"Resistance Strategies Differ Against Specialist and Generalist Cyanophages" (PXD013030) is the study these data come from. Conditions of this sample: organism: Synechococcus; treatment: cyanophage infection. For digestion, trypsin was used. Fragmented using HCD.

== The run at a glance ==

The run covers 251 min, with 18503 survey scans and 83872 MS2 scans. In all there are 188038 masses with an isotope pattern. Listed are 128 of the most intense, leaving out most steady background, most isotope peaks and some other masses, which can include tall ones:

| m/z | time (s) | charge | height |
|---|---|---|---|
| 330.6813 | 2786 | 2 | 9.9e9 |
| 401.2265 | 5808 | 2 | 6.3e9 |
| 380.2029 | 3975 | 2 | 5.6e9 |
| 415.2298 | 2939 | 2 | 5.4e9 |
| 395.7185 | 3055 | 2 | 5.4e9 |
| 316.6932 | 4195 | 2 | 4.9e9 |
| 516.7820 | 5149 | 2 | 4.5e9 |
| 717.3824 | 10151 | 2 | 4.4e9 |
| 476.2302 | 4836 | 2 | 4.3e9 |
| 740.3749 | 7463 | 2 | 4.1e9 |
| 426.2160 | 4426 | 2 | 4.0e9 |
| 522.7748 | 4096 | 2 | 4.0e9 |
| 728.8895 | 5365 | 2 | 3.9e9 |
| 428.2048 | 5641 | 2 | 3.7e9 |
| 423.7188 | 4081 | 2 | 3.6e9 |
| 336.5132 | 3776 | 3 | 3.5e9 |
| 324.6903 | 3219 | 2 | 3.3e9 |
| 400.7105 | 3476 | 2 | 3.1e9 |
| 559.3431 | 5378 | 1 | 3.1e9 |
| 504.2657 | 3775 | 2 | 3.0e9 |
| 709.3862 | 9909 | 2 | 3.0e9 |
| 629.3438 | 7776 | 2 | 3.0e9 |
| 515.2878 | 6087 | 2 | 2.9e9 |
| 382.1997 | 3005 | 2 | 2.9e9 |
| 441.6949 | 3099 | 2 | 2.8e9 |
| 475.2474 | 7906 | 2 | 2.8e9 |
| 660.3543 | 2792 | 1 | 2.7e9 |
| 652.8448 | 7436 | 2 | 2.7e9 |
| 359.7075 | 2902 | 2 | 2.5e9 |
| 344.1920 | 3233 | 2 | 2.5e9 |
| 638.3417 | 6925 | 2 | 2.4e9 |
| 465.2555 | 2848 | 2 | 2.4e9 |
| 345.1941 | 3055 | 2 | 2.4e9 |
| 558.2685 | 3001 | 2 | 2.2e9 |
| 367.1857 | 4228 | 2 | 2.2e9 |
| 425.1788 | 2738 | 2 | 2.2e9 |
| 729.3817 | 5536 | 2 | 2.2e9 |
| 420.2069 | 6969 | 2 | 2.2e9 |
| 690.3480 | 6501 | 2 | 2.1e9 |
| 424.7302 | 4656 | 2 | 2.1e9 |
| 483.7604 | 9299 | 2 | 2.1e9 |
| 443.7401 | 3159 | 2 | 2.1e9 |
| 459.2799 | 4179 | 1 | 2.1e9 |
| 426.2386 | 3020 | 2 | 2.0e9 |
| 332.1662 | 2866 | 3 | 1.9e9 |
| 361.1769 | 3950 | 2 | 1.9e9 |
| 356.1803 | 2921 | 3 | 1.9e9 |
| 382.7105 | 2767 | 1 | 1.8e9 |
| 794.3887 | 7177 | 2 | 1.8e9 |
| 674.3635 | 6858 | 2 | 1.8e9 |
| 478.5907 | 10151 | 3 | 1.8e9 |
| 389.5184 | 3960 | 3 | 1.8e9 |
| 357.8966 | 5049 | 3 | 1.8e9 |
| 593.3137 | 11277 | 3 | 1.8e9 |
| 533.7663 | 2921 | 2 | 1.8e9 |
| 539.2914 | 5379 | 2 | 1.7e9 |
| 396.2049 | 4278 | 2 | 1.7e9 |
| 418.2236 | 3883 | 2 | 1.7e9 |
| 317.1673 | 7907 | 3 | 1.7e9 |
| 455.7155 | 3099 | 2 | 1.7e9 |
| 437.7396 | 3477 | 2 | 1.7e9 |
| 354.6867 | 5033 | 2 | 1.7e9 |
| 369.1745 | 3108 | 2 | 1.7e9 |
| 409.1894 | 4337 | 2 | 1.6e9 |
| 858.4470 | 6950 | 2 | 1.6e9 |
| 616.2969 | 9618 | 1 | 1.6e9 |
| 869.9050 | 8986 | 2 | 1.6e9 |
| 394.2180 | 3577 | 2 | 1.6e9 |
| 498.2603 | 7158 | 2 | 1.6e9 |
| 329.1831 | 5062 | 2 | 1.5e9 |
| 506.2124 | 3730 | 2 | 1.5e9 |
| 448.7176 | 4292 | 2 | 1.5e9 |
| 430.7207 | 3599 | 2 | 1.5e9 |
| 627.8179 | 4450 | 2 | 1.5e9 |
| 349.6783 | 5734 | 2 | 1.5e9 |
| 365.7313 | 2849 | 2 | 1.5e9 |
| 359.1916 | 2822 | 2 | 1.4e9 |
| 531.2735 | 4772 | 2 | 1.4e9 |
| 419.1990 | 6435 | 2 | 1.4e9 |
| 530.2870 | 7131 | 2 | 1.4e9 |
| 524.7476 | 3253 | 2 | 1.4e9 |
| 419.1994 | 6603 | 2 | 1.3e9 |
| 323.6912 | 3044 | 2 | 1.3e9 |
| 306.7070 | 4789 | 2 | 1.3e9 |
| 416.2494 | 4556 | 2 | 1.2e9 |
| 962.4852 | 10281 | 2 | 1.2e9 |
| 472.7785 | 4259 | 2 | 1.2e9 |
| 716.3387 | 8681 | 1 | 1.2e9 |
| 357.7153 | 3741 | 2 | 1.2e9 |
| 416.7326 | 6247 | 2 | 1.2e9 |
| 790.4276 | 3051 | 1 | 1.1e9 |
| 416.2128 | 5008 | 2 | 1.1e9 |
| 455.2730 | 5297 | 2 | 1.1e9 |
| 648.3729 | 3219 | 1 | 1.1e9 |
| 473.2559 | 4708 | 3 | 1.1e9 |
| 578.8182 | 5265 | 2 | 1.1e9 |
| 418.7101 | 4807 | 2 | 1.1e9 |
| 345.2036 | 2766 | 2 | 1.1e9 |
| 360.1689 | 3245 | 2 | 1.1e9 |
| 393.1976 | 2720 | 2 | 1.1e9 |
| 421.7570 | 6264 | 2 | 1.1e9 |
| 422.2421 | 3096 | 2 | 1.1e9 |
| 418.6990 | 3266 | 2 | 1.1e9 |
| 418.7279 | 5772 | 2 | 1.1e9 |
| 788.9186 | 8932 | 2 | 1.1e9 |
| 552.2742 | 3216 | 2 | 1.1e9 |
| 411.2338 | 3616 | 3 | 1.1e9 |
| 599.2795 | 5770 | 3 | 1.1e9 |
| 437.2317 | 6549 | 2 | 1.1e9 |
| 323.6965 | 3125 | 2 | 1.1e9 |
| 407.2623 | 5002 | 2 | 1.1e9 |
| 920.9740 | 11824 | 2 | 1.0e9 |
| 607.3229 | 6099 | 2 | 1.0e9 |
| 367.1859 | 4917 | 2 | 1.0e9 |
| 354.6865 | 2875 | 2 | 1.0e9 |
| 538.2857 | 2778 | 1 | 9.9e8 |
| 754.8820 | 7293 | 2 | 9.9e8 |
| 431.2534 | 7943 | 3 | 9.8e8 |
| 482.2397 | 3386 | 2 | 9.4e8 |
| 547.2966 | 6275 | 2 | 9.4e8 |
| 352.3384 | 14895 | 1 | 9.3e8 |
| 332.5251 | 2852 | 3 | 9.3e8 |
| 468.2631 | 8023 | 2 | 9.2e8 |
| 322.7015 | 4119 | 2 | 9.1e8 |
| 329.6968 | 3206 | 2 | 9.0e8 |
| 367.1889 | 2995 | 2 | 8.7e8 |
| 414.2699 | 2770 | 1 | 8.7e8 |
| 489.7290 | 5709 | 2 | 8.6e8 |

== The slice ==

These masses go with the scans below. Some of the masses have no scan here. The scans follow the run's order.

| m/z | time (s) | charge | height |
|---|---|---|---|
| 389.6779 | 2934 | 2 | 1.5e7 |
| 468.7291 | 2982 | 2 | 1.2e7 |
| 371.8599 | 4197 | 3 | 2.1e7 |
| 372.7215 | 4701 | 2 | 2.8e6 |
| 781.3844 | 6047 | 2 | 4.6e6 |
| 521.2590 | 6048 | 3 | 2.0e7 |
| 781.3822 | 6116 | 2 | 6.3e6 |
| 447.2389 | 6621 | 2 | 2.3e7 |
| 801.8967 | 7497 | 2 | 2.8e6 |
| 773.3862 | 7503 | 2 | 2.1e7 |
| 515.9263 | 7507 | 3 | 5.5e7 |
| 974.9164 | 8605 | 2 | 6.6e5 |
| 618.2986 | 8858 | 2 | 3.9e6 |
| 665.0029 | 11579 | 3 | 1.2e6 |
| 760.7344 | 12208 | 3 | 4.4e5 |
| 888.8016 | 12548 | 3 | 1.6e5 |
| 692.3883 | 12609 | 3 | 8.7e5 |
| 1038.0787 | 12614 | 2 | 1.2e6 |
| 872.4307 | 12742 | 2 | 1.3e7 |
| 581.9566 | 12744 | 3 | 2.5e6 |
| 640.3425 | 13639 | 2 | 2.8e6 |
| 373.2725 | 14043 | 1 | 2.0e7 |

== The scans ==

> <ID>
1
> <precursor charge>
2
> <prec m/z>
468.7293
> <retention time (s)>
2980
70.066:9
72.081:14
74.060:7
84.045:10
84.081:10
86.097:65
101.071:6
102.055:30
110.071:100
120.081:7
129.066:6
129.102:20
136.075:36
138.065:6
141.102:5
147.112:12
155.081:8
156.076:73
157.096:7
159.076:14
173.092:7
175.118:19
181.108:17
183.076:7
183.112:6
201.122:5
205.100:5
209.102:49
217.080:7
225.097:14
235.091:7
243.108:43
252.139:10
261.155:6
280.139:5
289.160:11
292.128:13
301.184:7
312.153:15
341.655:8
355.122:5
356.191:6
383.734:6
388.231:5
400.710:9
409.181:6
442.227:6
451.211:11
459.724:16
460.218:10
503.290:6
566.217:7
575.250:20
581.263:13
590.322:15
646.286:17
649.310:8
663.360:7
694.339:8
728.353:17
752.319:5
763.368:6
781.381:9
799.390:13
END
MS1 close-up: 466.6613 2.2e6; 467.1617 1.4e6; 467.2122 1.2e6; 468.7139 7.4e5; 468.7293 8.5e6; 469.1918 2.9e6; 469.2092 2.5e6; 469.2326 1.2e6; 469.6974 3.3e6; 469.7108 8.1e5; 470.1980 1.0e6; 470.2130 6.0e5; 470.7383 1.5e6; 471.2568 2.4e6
Potential peptides:
- HAAETALSH (99%)
Marked peaks: 74.060 T immonium | 84.045 E-18 immonium | 86.097 L/I immonium | 102.055 E immonium | 110.071 H immonium | 138.065 y1-18 | 155.081 internal-TA-18 | 156.076 y1 | 173.092 internal-TA | 181.108 a2 | 183.112 internal-LS-18 | 201.122 internal-LS | 209.102 b2 | 225.097 y2-18 | 243.108 y2 | 280.139 b3 | 356.191 y3 | 409.181 b4 | 459.724 p-18^2 | 460.218 p-17^2 | 581.263 b6 | 728.353 y7 | 763.368 b8-18 | 781.381 b8 | 799.390 y8

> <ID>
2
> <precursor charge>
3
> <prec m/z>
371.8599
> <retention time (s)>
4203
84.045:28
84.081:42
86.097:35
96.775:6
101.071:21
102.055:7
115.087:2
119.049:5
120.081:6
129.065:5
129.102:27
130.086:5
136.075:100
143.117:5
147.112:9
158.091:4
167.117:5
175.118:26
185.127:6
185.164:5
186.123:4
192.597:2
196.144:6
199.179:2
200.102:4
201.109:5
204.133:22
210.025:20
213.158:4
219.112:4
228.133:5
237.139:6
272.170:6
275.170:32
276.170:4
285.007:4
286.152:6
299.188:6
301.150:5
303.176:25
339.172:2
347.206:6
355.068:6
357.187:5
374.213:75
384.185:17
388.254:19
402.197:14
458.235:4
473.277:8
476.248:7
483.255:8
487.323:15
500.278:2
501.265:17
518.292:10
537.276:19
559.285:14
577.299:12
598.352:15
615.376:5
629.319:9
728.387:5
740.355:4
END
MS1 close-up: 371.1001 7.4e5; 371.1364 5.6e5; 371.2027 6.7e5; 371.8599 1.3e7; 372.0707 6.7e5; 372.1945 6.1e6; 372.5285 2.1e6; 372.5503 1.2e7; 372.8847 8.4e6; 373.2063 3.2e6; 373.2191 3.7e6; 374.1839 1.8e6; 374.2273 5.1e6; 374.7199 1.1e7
Potential peptides:
- KFAETYAQR (99%)
Marked peaks: 84.045 E-18 immonium | 84.081 K-17 immonium | 101.071 Q immonium | 102.055 E immonium | 120.081 F immonium | 136.075 Y immonium | 158.091 y1-17 | 175.118 y1 | 200.102 internal-AQ | 219.112 internal-FA | 276.170 b2 | 286.152 y2-17 | 303.176 y2 | 347.206 b3 | 357.187 y3-17 | 374.213 y3 | 384.185 y6^2 | 458.235 b4-18 | 476.248 b4 | 537.276 y4 | 559.285 b5-18 | 577.299 b5 | 740.355 b6
Probably mixed in: KGDTVQVIAGK, charge 3, m/z 372.55; its peaks: 147.112 y1 | 186.123 b2 | 204.133 y2 | 275.170 y3 | 301.150 b3 | 388.254 y4 | 402.197 b4 | 487.323 y5 | 501.265 b5 | 615.376 y6 | 629.319 b6 | 728.387 b7

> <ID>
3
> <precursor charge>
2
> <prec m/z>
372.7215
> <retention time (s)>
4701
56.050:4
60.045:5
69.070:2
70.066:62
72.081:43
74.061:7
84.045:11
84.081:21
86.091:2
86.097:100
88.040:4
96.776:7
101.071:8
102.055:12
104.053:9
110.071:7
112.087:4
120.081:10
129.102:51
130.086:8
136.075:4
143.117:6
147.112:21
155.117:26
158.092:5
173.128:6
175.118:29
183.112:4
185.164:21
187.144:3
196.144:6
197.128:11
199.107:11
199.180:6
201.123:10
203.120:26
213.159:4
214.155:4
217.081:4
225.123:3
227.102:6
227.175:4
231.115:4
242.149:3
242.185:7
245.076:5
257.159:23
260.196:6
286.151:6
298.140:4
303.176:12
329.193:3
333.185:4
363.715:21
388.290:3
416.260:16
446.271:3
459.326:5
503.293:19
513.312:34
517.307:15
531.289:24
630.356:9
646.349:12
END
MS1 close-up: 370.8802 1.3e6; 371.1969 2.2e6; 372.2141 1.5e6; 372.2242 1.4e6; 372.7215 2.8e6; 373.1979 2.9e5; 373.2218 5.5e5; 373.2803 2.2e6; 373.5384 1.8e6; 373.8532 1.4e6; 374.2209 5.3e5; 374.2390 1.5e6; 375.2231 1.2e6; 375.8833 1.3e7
Potential peptides:
- QLVTAGR (85%)
Marked peaks: 72.081 V immonium | 74.061 T immonium | 84.045 Q-17 immonium | 86.097 L/I immonium | 101.071 a1 | 112.087 R-17 immonium | 158.092 y1-17 | 175.118 y1 | 214.155 a2 | 225.123 b2-17 | 242.149 b2 | 286.151 y3-17 | 303.176 y3 | 363.715 p-18^2 | 503.293 y5

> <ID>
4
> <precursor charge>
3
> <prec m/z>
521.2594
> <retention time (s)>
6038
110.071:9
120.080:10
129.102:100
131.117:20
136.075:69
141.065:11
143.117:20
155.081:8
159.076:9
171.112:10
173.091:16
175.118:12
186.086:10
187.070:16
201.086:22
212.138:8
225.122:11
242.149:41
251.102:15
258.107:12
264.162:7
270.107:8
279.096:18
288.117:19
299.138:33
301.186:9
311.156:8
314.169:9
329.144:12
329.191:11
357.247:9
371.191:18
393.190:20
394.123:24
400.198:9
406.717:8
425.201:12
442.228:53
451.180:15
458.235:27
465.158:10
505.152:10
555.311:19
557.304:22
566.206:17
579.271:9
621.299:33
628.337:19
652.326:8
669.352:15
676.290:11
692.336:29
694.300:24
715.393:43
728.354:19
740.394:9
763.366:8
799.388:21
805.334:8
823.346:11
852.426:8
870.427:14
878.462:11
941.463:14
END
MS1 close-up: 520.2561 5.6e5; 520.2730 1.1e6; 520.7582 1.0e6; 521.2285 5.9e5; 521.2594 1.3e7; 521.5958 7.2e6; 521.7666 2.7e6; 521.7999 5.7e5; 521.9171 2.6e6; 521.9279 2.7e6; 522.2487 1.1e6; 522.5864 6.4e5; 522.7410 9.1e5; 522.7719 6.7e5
Potential peptides:
- GLKNEADAAAVEAM(ox)R (99%)
Marked peaks: 143.117 a2 | 171.112 b2 | 175.118 y1 | 311.156 y5^2 | 329.191 y3-64 | 393.190 y3 | 400.198 b8^2 | 458.235 y4-64 | 557.304 y5-64 | 621.299 y5 | 628.337 y6-64 | 692.336 y6 | 728.354 b7 | 763.366 y7 | 799.388 b8 | 870.427 b9 | 941.463 b10

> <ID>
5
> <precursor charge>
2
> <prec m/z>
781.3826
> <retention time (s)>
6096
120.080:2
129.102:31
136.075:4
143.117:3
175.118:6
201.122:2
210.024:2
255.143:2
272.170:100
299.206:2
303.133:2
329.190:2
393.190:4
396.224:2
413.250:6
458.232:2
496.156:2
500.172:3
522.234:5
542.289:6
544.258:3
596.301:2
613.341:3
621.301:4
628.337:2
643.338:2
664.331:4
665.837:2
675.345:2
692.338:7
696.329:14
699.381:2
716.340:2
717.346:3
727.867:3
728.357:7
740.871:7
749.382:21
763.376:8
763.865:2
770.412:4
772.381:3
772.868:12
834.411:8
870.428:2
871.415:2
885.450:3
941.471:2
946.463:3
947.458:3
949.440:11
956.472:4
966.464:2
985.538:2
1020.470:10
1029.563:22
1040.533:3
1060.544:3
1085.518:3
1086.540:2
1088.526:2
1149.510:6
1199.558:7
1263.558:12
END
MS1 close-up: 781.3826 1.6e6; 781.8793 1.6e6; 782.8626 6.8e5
The same neutral mass as scan 4, in a different charge state. Recurring here: that scan's b7, b9, b10, y1, y3, y5, y6 and y7.
Potential peptides:
- GLKNEADAAAVEAM(ox)R (99%)
Marked peaks: 143.117 a2 | 175.118 y1 | 299.206 b3 | 329.190 y3-64 | 393.190 y3 | 396.224 b4-17 | 413.250 b4 | 458.232 y4-64 | 522.234 y4 | 542.289 b5 | 596.301 b6-17 | 621.301 y5 | 628.337 y6-64 | 664.331 y13-64^2 | 692.338 y6 | 696.329 y13^2 | 699.381 y7-64 | 728.357 b7 | 749.382 p-64^2 | 763.376 y7 | 770.412 y8-64 | 772.381 p-18^2 | 772.868 p-17^2 | 834.411 y8 | 870.428 b9 | 941.471 b10 | 949.440 y9 | 956.472 y10-64 | 1020.470 y10 | 1040.533 b11 | 1085.518 y11-64 | 1149.510 y11 | 1199.558 y12-64 | 1263.558 y12

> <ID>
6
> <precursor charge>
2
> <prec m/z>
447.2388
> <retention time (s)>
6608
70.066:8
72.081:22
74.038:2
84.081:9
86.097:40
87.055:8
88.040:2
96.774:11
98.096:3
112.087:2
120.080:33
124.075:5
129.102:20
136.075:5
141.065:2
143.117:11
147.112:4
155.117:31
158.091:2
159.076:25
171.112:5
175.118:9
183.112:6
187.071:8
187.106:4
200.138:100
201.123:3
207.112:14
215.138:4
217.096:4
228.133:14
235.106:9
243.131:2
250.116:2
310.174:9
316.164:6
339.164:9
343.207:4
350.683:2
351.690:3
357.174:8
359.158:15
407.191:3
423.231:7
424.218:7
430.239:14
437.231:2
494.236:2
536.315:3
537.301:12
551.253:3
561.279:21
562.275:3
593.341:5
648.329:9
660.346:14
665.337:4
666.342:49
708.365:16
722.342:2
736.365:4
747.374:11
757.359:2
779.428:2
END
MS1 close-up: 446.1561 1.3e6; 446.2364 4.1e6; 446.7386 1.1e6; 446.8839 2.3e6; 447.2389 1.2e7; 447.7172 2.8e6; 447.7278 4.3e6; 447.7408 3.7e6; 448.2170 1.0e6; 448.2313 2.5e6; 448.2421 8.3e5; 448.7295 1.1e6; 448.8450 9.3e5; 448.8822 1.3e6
Potential peptides:
- (cam)-GIELNYK (80%)
Marked peaks: 84.081 K-17 immonium | 86.097 L/I immonium | 87.055 a1 | 129.102 y1-18 | 136.075 Y immonium | 147.112 y1 | 200.138 a2 | 215.138 internal-IE-28 | 228.133 b2 | 243.131 internal-IE | 310.174 y2 | 339.164 b3-18 | 357.174 b3 | 407.191 y3-17 | 424.218 y3 | 537.301 y4 | 648.329 y5-18 | 666.342 y5 | 779.428 y6

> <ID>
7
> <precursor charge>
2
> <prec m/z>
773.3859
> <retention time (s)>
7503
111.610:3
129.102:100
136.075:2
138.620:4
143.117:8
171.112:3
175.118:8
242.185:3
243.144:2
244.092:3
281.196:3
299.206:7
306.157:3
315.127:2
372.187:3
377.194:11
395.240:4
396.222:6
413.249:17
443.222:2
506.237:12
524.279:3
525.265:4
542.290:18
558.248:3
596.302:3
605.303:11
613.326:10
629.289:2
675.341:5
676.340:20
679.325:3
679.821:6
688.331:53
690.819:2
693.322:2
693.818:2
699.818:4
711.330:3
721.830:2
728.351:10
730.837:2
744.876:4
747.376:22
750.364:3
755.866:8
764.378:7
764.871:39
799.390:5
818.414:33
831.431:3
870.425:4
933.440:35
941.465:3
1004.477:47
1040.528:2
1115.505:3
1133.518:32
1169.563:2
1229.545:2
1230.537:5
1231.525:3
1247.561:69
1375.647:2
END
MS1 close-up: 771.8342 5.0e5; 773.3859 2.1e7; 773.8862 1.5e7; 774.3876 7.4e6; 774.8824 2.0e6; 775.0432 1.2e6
Against scan 5, the neutral mass is about 15.99 Da lighter. Shared peaks include that scan's b3, b4, b5, b7, b9, b10, b11 and y1. Shifted by that mass: scan 5's y3 to 377.194, y4 to 506.237, y5 to 605.303, y6 to 676.340, y7 to 747.376.
Potential peptides:
- GLKNEADAAAVEAMR (99%)
Marked peaks: 143.117 a2 | 171.112 b2 | 175.118 y1 | 242.185 internal-LK | 243.144 internal-KN | 244.092 internal-NE | 281.196 b3-18 | 299.206 b3 | 306.157 y2 | 315.127 internal-NEA | 372.187 internal-KNE | 377.194 y3 | 395.240 b4-18 | 396.222 b4-17 | 413.249 b4 | 443.222 internal-KNEA | 506.237 y4 | 524.279 b5-18 | 525.265 b5-17 | 542.290 b5 | 596.302 b6-17 | 605.303 y5 | 613.326 b6 | 676.340 y6 | 679.325 y13-18^2 | 679.821 y13-17^2 | 688.331 y13^2 | 711.330 b7-17 | 728.351 b7 | 744.876 y14^2 | 747.376 y7 | 764.378 p-18^2 | 764.871 p-17^2 | 799.390 b8 | 818.414 y8 | 870.425 b9 | 933.440 y9 | 941.465 b10 | 1004.477 y10 | 1040.528 b11 | 1115.505 y11-18 | 1133.518 y11 | 1169.563 b12 | 1229.545 y12-18 | 1230.537 y12-17 | 1247.561 y12 | 1375.647 y13

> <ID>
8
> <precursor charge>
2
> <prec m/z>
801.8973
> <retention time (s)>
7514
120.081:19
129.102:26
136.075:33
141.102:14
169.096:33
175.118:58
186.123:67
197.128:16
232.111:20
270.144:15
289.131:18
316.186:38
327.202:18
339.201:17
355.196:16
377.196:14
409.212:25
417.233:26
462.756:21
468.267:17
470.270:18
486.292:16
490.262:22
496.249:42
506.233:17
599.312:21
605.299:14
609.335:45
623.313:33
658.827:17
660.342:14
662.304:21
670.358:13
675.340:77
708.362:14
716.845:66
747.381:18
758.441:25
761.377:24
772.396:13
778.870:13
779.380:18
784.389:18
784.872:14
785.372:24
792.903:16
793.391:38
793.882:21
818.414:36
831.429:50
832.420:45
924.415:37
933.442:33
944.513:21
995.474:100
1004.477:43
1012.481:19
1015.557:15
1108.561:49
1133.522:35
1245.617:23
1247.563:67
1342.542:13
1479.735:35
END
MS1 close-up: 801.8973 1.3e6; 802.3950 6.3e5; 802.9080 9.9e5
Against scan 7, this peptide measures about 57.02 Da heavier. Recurring here: that scan's y4, y5, y7, y8, y9, y10, y11 and y12. Shifted by that mass, divided by the ion's charge: scan 7's b4 to 470.270, b5 to 599.312, b6 to 670.358, b7 to 785.372, y13^2 to 716.845.
Potential peptides:
- GLK(cam)NEADAAAVEAMR (70%)
Marked peaks: 175.118 y1 | 289.131 y2-17 | 339.201 b3-17 | 377.196 y3 | 470.270 b4 | 506.233 y4 | 599.312 b5 | 605.299 y5 | 670.358 b6 | 716.845 y13^2 | 747.381 y7 | 785.372 b7 | 793.391 p-17^2 | 818.414 y8 | 933.442 y9 | 1004.477 y10 | 1133.522 y11 | 1247.563 y12

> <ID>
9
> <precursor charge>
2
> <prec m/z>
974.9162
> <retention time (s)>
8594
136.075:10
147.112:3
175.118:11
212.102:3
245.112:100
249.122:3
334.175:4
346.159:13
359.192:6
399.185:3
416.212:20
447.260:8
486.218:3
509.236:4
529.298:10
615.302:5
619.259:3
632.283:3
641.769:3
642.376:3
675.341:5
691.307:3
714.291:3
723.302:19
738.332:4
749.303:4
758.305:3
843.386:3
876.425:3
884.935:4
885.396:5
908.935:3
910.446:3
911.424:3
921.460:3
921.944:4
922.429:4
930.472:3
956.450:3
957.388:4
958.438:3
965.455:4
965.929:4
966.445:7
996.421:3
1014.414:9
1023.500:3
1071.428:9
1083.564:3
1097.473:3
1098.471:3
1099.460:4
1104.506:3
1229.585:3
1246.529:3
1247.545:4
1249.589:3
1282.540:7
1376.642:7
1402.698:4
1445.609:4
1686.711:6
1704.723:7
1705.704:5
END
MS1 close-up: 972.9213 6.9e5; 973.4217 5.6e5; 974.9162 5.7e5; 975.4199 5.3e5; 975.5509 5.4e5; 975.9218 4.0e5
Potential peptides:
- FPYTTQM(ox)EGPNYSATPE (98%)
Marked peaks: 136.075 Y immonium | 212.102 internal-PN | 245.112 y2 | 346.159 y3 | 399.185 y4-18 | 486.218 y5-18 | 509.236 b4 | 738.332 b6 | 885.396 b7 | 965.929 p-18^2 | 996.421 b8-18 | 1014.414 b8 | 1071.428 b9 | 1282.540 b11 | 1445.609 b12 | 1686.711 b15-18 | 1704.723 b15

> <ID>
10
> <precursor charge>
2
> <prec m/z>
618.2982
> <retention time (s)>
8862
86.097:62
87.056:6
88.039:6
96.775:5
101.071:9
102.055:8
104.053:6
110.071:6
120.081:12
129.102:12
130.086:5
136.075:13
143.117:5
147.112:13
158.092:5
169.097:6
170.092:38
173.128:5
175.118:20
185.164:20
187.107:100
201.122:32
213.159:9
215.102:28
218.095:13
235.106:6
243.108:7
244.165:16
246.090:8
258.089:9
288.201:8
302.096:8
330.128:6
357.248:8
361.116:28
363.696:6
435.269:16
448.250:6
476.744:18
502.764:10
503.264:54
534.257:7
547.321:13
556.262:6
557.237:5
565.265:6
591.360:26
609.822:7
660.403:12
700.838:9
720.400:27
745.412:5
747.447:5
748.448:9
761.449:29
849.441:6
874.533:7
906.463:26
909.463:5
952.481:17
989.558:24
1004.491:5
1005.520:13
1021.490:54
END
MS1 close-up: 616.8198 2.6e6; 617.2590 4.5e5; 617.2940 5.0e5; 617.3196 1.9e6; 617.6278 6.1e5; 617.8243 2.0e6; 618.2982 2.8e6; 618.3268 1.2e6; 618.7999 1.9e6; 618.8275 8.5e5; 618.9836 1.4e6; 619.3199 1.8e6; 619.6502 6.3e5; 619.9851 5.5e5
Potential peptides:
- DVDGEEGVFLR (99%)
Marked peaks: 86.097 L/I immonium | 88.039 a1 | 102.055 E immonium | 120.081 F immonium | 158.092 y1-17 | 175.118 y1 | 187.107 a2 | 215.102 b2 | 288.201 y2 | 302.096 internal-DGE | 330.128 b3 | 435.269 y3 | 591.360 y5 | 720.400 y6 | 849.441 y7 | 906.463 y8 | 1021.490 y9

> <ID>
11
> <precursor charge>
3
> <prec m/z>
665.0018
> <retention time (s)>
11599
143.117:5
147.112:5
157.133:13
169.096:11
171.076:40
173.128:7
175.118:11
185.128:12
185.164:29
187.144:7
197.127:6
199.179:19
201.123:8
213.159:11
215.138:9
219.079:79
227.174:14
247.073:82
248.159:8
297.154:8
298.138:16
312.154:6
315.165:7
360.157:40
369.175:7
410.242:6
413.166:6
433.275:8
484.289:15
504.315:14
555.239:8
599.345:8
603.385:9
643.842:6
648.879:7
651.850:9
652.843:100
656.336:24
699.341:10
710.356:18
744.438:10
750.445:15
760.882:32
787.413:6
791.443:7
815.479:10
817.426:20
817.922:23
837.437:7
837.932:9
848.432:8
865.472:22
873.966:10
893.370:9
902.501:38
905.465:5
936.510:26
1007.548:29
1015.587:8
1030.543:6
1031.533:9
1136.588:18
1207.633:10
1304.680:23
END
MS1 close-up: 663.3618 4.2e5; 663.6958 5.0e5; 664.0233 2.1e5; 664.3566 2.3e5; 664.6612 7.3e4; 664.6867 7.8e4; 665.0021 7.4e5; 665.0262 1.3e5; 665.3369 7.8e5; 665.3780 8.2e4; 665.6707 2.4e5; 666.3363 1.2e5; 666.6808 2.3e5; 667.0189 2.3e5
Potential peptides:
- DMLLTDPAEAADFVAK(cam)TK (90%)
Marked peaks: 147.112 y1 | 169.096 internal-PA | 187.144 internal-LT-28 | 197.127 internal-LT-18 | 199.179 internal-LL-28 | 215.138 internal-LT | 219.079 a2 | 227.174 internal-LL | 247.073 b2 | 248.159 y2 | 298.138 internal-PAE | 360.157 b3 | 369.175 internal-PAEA | 413.166 internal-DPAE | 433.275 y3 | 504.315 y4 | 555.239 internal-PAEAAD | 603.385 y5 | 643.842 y12-18^2 | 652.843 y12^2 | 710.356 y13^2 | 750.445 y6 | 760.882 y14^2 | 817.426 y15^2 | 817.922 y15^2 13C | 865.472 y7 | 873.966 y16^2 | 936.510 y8 | 1007.548 y9 | 1136.588 y10 | 1207.633 y11 | 1304.680 y12

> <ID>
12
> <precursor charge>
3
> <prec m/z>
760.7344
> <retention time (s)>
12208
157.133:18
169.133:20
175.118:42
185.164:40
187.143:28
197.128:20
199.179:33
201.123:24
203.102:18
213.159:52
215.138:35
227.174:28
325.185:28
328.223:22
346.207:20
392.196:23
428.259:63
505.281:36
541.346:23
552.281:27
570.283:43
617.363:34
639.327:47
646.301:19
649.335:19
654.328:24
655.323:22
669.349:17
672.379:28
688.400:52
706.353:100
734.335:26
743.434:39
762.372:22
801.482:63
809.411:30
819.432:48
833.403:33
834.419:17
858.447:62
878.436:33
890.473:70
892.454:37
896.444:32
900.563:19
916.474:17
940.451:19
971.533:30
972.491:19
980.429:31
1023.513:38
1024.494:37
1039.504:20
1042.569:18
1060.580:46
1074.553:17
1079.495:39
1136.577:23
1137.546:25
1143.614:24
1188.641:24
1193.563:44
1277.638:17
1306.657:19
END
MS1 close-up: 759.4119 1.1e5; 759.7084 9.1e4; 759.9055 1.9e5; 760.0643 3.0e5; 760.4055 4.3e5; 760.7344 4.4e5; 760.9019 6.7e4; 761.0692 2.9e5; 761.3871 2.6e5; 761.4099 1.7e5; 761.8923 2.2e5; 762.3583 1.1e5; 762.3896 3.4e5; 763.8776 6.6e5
Potential peptides:
- PVSNTAPAASPVQGIALGMIETR (99%)
Marked peaks: 169.133 a2 | 175.118 y1 | 197.128 b2 | 325.185 internal-PVQ | 552.281 b6-18 | 570.283 b6 | 649.335 y5 | 706.353 y6 | 809.411 b9 | 819.432 y7 | 878.436 b10-18 | 890.473 y8 | 896.444 b10 | 1042.569 y10-18 | 1060.580 y10 | 1074.553 b12-18 | 1188.641 y11 | 1277.638 b14

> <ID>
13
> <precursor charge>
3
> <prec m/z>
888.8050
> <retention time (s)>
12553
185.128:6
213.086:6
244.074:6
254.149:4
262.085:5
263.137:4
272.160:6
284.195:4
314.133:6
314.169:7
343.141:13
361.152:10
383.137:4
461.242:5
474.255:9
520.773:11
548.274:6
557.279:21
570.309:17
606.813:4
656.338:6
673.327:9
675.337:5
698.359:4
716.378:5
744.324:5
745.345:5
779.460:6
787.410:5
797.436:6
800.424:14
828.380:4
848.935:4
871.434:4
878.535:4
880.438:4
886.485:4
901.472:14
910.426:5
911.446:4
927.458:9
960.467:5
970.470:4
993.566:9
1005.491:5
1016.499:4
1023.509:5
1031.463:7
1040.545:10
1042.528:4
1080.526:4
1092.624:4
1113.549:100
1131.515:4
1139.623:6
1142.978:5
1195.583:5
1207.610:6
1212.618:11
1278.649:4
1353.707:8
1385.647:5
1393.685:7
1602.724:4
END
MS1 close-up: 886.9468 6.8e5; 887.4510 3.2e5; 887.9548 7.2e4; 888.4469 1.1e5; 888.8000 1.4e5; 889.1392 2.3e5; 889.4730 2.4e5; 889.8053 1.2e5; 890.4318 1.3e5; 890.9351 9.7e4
Potential peptides:
- C(cam)TVPVVN(deam)GVLVVDVVPDTPAESAGIR (95%)
Marked peaks: 213.086 internal-PD | 244.074 b2-18 | 262.085 b2 | 314.133 internal-PDT | 314.169 internal-VVN(deam) | 343.141 b3-18 | 361.152 b3 | 548.274 y11-18^2 | 557.279 b5 | 606.813 y12^2 | 656.338 b6 | 800.424 y8 | 901.472 y9 | 910.426 b9-17 | 927.458 b9 | 1016.499 y10 | 1023.509 b10-17 | 1040.545 b10 | 1113.549 y11 | 1195.583 y12-17 | 1212.618 y12 | 1353.707 b13

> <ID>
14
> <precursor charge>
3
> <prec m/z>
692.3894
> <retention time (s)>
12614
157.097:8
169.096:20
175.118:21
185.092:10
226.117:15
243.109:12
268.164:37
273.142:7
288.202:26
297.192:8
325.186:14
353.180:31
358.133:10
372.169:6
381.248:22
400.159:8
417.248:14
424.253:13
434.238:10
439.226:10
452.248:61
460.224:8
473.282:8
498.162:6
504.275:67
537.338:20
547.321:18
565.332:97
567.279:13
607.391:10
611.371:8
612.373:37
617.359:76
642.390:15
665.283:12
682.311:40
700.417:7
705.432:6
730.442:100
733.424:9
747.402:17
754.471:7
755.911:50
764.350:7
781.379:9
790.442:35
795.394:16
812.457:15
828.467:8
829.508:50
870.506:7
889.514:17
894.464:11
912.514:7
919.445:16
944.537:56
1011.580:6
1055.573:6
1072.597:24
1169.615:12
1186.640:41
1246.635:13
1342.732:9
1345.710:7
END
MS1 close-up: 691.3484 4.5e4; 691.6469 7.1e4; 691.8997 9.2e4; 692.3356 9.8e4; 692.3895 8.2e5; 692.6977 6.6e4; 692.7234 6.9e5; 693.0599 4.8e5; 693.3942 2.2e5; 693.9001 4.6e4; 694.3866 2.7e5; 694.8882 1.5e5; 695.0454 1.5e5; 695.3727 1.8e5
Potential peptides:
- PSPAVLPAGVNQDVLLSELR (99%)
Marked peaks: 157.097 a2 | 169.096 internal-PA | 175.118 y1 | 185.092 b2 | 226.117 internal-PAG | 243.109 internal-NQ | 268.164 internal-PAV | 288.202 y2 | 325.186 a4 | 353.180 b4 | 358.133 internal-NQD | 381.248 internal-PAVL | 417.248 y3 | 424.253 a5 | 434.238 b5-18 | 439.226 internal-PAGVN | 452.248 b5 | 504.275 y4 | 537.338 a6 | 547.321 b6-18 | 565.332 b6 | 617.359 y5 | 705.432 a8 | 730.442 y6 | 733.424 b8 | 747.402 y14-17^2 | 755.911 y14^2 | 790.442 b9 | 812.457 y15^2 | 829.508 y7 | 889.514 b10 | 944.537 y8 | 1055.573 y9-17 | 1072.597 y9 | 1169.615 y10-17 | 1186.640 y10 | 1246.635 b13 | 1342.732 y12 | 1345.710 b14

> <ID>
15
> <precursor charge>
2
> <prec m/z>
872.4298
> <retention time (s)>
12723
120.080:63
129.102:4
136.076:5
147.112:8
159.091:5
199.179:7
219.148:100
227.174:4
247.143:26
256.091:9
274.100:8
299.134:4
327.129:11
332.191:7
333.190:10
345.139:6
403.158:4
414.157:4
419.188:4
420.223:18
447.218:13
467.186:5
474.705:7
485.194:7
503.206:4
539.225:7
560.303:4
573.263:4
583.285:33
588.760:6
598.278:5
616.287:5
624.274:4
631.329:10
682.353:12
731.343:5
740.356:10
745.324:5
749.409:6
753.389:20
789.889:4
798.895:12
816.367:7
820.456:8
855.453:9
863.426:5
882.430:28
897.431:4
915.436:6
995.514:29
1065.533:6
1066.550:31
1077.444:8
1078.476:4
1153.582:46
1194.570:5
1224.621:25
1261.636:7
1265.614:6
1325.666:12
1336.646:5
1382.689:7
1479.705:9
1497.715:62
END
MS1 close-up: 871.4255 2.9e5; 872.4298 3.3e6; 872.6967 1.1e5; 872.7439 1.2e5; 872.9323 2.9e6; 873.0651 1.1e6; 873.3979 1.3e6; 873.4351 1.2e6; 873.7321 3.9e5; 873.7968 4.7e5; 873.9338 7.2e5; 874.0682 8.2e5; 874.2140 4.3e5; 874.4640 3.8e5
Potential peptides:
- FVN(deam)GTASALEAVYSWK (99%)
Marked peaks: 120.080 F immonium | 129.102 y1-18 | 136.076 Y immonium | 147.112 y1 | 159.091 W immonium | 219.148 a2 | 247.143 b2 | 256.091 internal-N(deam)GT-18 | 274.100 internal-N(deam)GT | 333.190 y2 | 345.139 b3-17 | 419.188 b4 | 420.223 y3 | 503.206 b5-17 | 573.263 b6-18 | 583.285 y4 | 682.353 y5 | 740.356 y14-18^2 | 753.389 y6 | 789.889 y15-18^2 | 798.895 y15^2 | 863.426 p-18^2 | 882.430 y7 | 995.514 y8 | 1066.550 y9 | 1153.582 y10 | 1224.621 y11 | 1325.666 y12 | 1382.689 y13 | 1479.705 y14-18 | 1497.715 y14

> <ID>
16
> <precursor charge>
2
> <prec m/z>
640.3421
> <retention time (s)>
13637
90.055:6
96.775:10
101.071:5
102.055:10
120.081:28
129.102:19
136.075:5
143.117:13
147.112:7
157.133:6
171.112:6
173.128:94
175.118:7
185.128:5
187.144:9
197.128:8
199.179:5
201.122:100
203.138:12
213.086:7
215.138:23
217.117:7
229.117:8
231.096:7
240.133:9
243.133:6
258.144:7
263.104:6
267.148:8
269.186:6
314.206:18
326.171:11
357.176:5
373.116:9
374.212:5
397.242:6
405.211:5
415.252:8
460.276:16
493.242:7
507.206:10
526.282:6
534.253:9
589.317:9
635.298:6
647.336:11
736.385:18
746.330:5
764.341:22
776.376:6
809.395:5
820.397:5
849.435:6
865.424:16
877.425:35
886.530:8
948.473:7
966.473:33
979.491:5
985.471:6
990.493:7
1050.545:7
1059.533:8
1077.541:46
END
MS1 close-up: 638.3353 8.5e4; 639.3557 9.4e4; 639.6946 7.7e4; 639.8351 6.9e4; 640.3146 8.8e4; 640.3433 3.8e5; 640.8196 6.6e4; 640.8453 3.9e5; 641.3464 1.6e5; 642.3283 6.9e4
Potential peptides:
- SLITEFEKELA (99%)
Marked peaks: 90.055 y1 | 102.055 E immonium | 120.081 F immonium | 173.128 a2 | 185.128 y2-18 | 187.144 internal-IT-28 | 197.128 internal-IT-18 | 201.122 b2 | 203.138 y2 | 213.086 internal-TE-18 | 215.138 internal-IT | 231.096 internal-TE | 240.133 internal-EK-18 | 243.133 internal-EL | 258.144 internal-EK | 314.206 b3 | 397.242 b4-18 | 405.211 internal-FEK | 415.252 b4 | 460.276 y4 | 507.206 internal-TEFE | 526.282 b5-18 | 534.253 internal-EFEK | 589.317 y5 | 736.385 y6 | 865.424 y7 | 966.473 y8 | 1059.533 b9-18 | 1077.541 b9

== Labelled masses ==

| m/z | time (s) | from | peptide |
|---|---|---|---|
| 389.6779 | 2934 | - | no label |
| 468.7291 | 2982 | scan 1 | HAAETALSH |
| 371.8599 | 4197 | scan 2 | KFAETYAQR |
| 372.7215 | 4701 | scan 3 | QLVTAGR |
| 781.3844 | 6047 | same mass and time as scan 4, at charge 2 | GLKNEADAAAVEAM(ox)R |
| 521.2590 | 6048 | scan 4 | GLKNEADAAAVEAM(ox)R |
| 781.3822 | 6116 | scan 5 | GLKNEADAAAVEAM(ox)R |
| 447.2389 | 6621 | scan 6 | (cam)-GIELNYK (uncertain) |
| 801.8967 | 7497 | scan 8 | GLK(cam)NEADAAAVEAMR (uncertain) |
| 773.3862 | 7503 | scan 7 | GLKNEADAAAVEAMR |
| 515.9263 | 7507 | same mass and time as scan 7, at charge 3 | GLKNEADAAAVEAMR |
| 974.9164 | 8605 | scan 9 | FPYTTQM(ox)EGPNYSATPE |
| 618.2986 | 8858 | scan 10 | DVDGEEGVFLR |
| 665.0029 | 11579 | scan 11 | DMLLTDPAEAADFVAK(cam)TK |
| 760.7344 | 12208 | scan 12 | PVSNTAPAASPVQGIALGMIETR |
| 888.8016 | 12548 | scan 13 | C(cam)TVPVVN(deam)GVLVVDVVPDTPAESAGIR |
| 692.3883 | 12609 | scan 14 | PSPAVLPAGVNQDVLLSELR |
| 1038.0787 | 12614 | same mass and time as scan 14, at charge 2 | PSPAVLPAGVNQDVLLSELR |
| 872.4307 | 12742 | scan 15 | FVN(deam)GTASALEAVYSWK |
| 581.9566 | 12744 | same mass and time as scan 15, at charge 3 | FVN(deam)GTASALEAVYSWK |
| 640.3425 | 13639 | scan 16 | SLITEFEKELA |
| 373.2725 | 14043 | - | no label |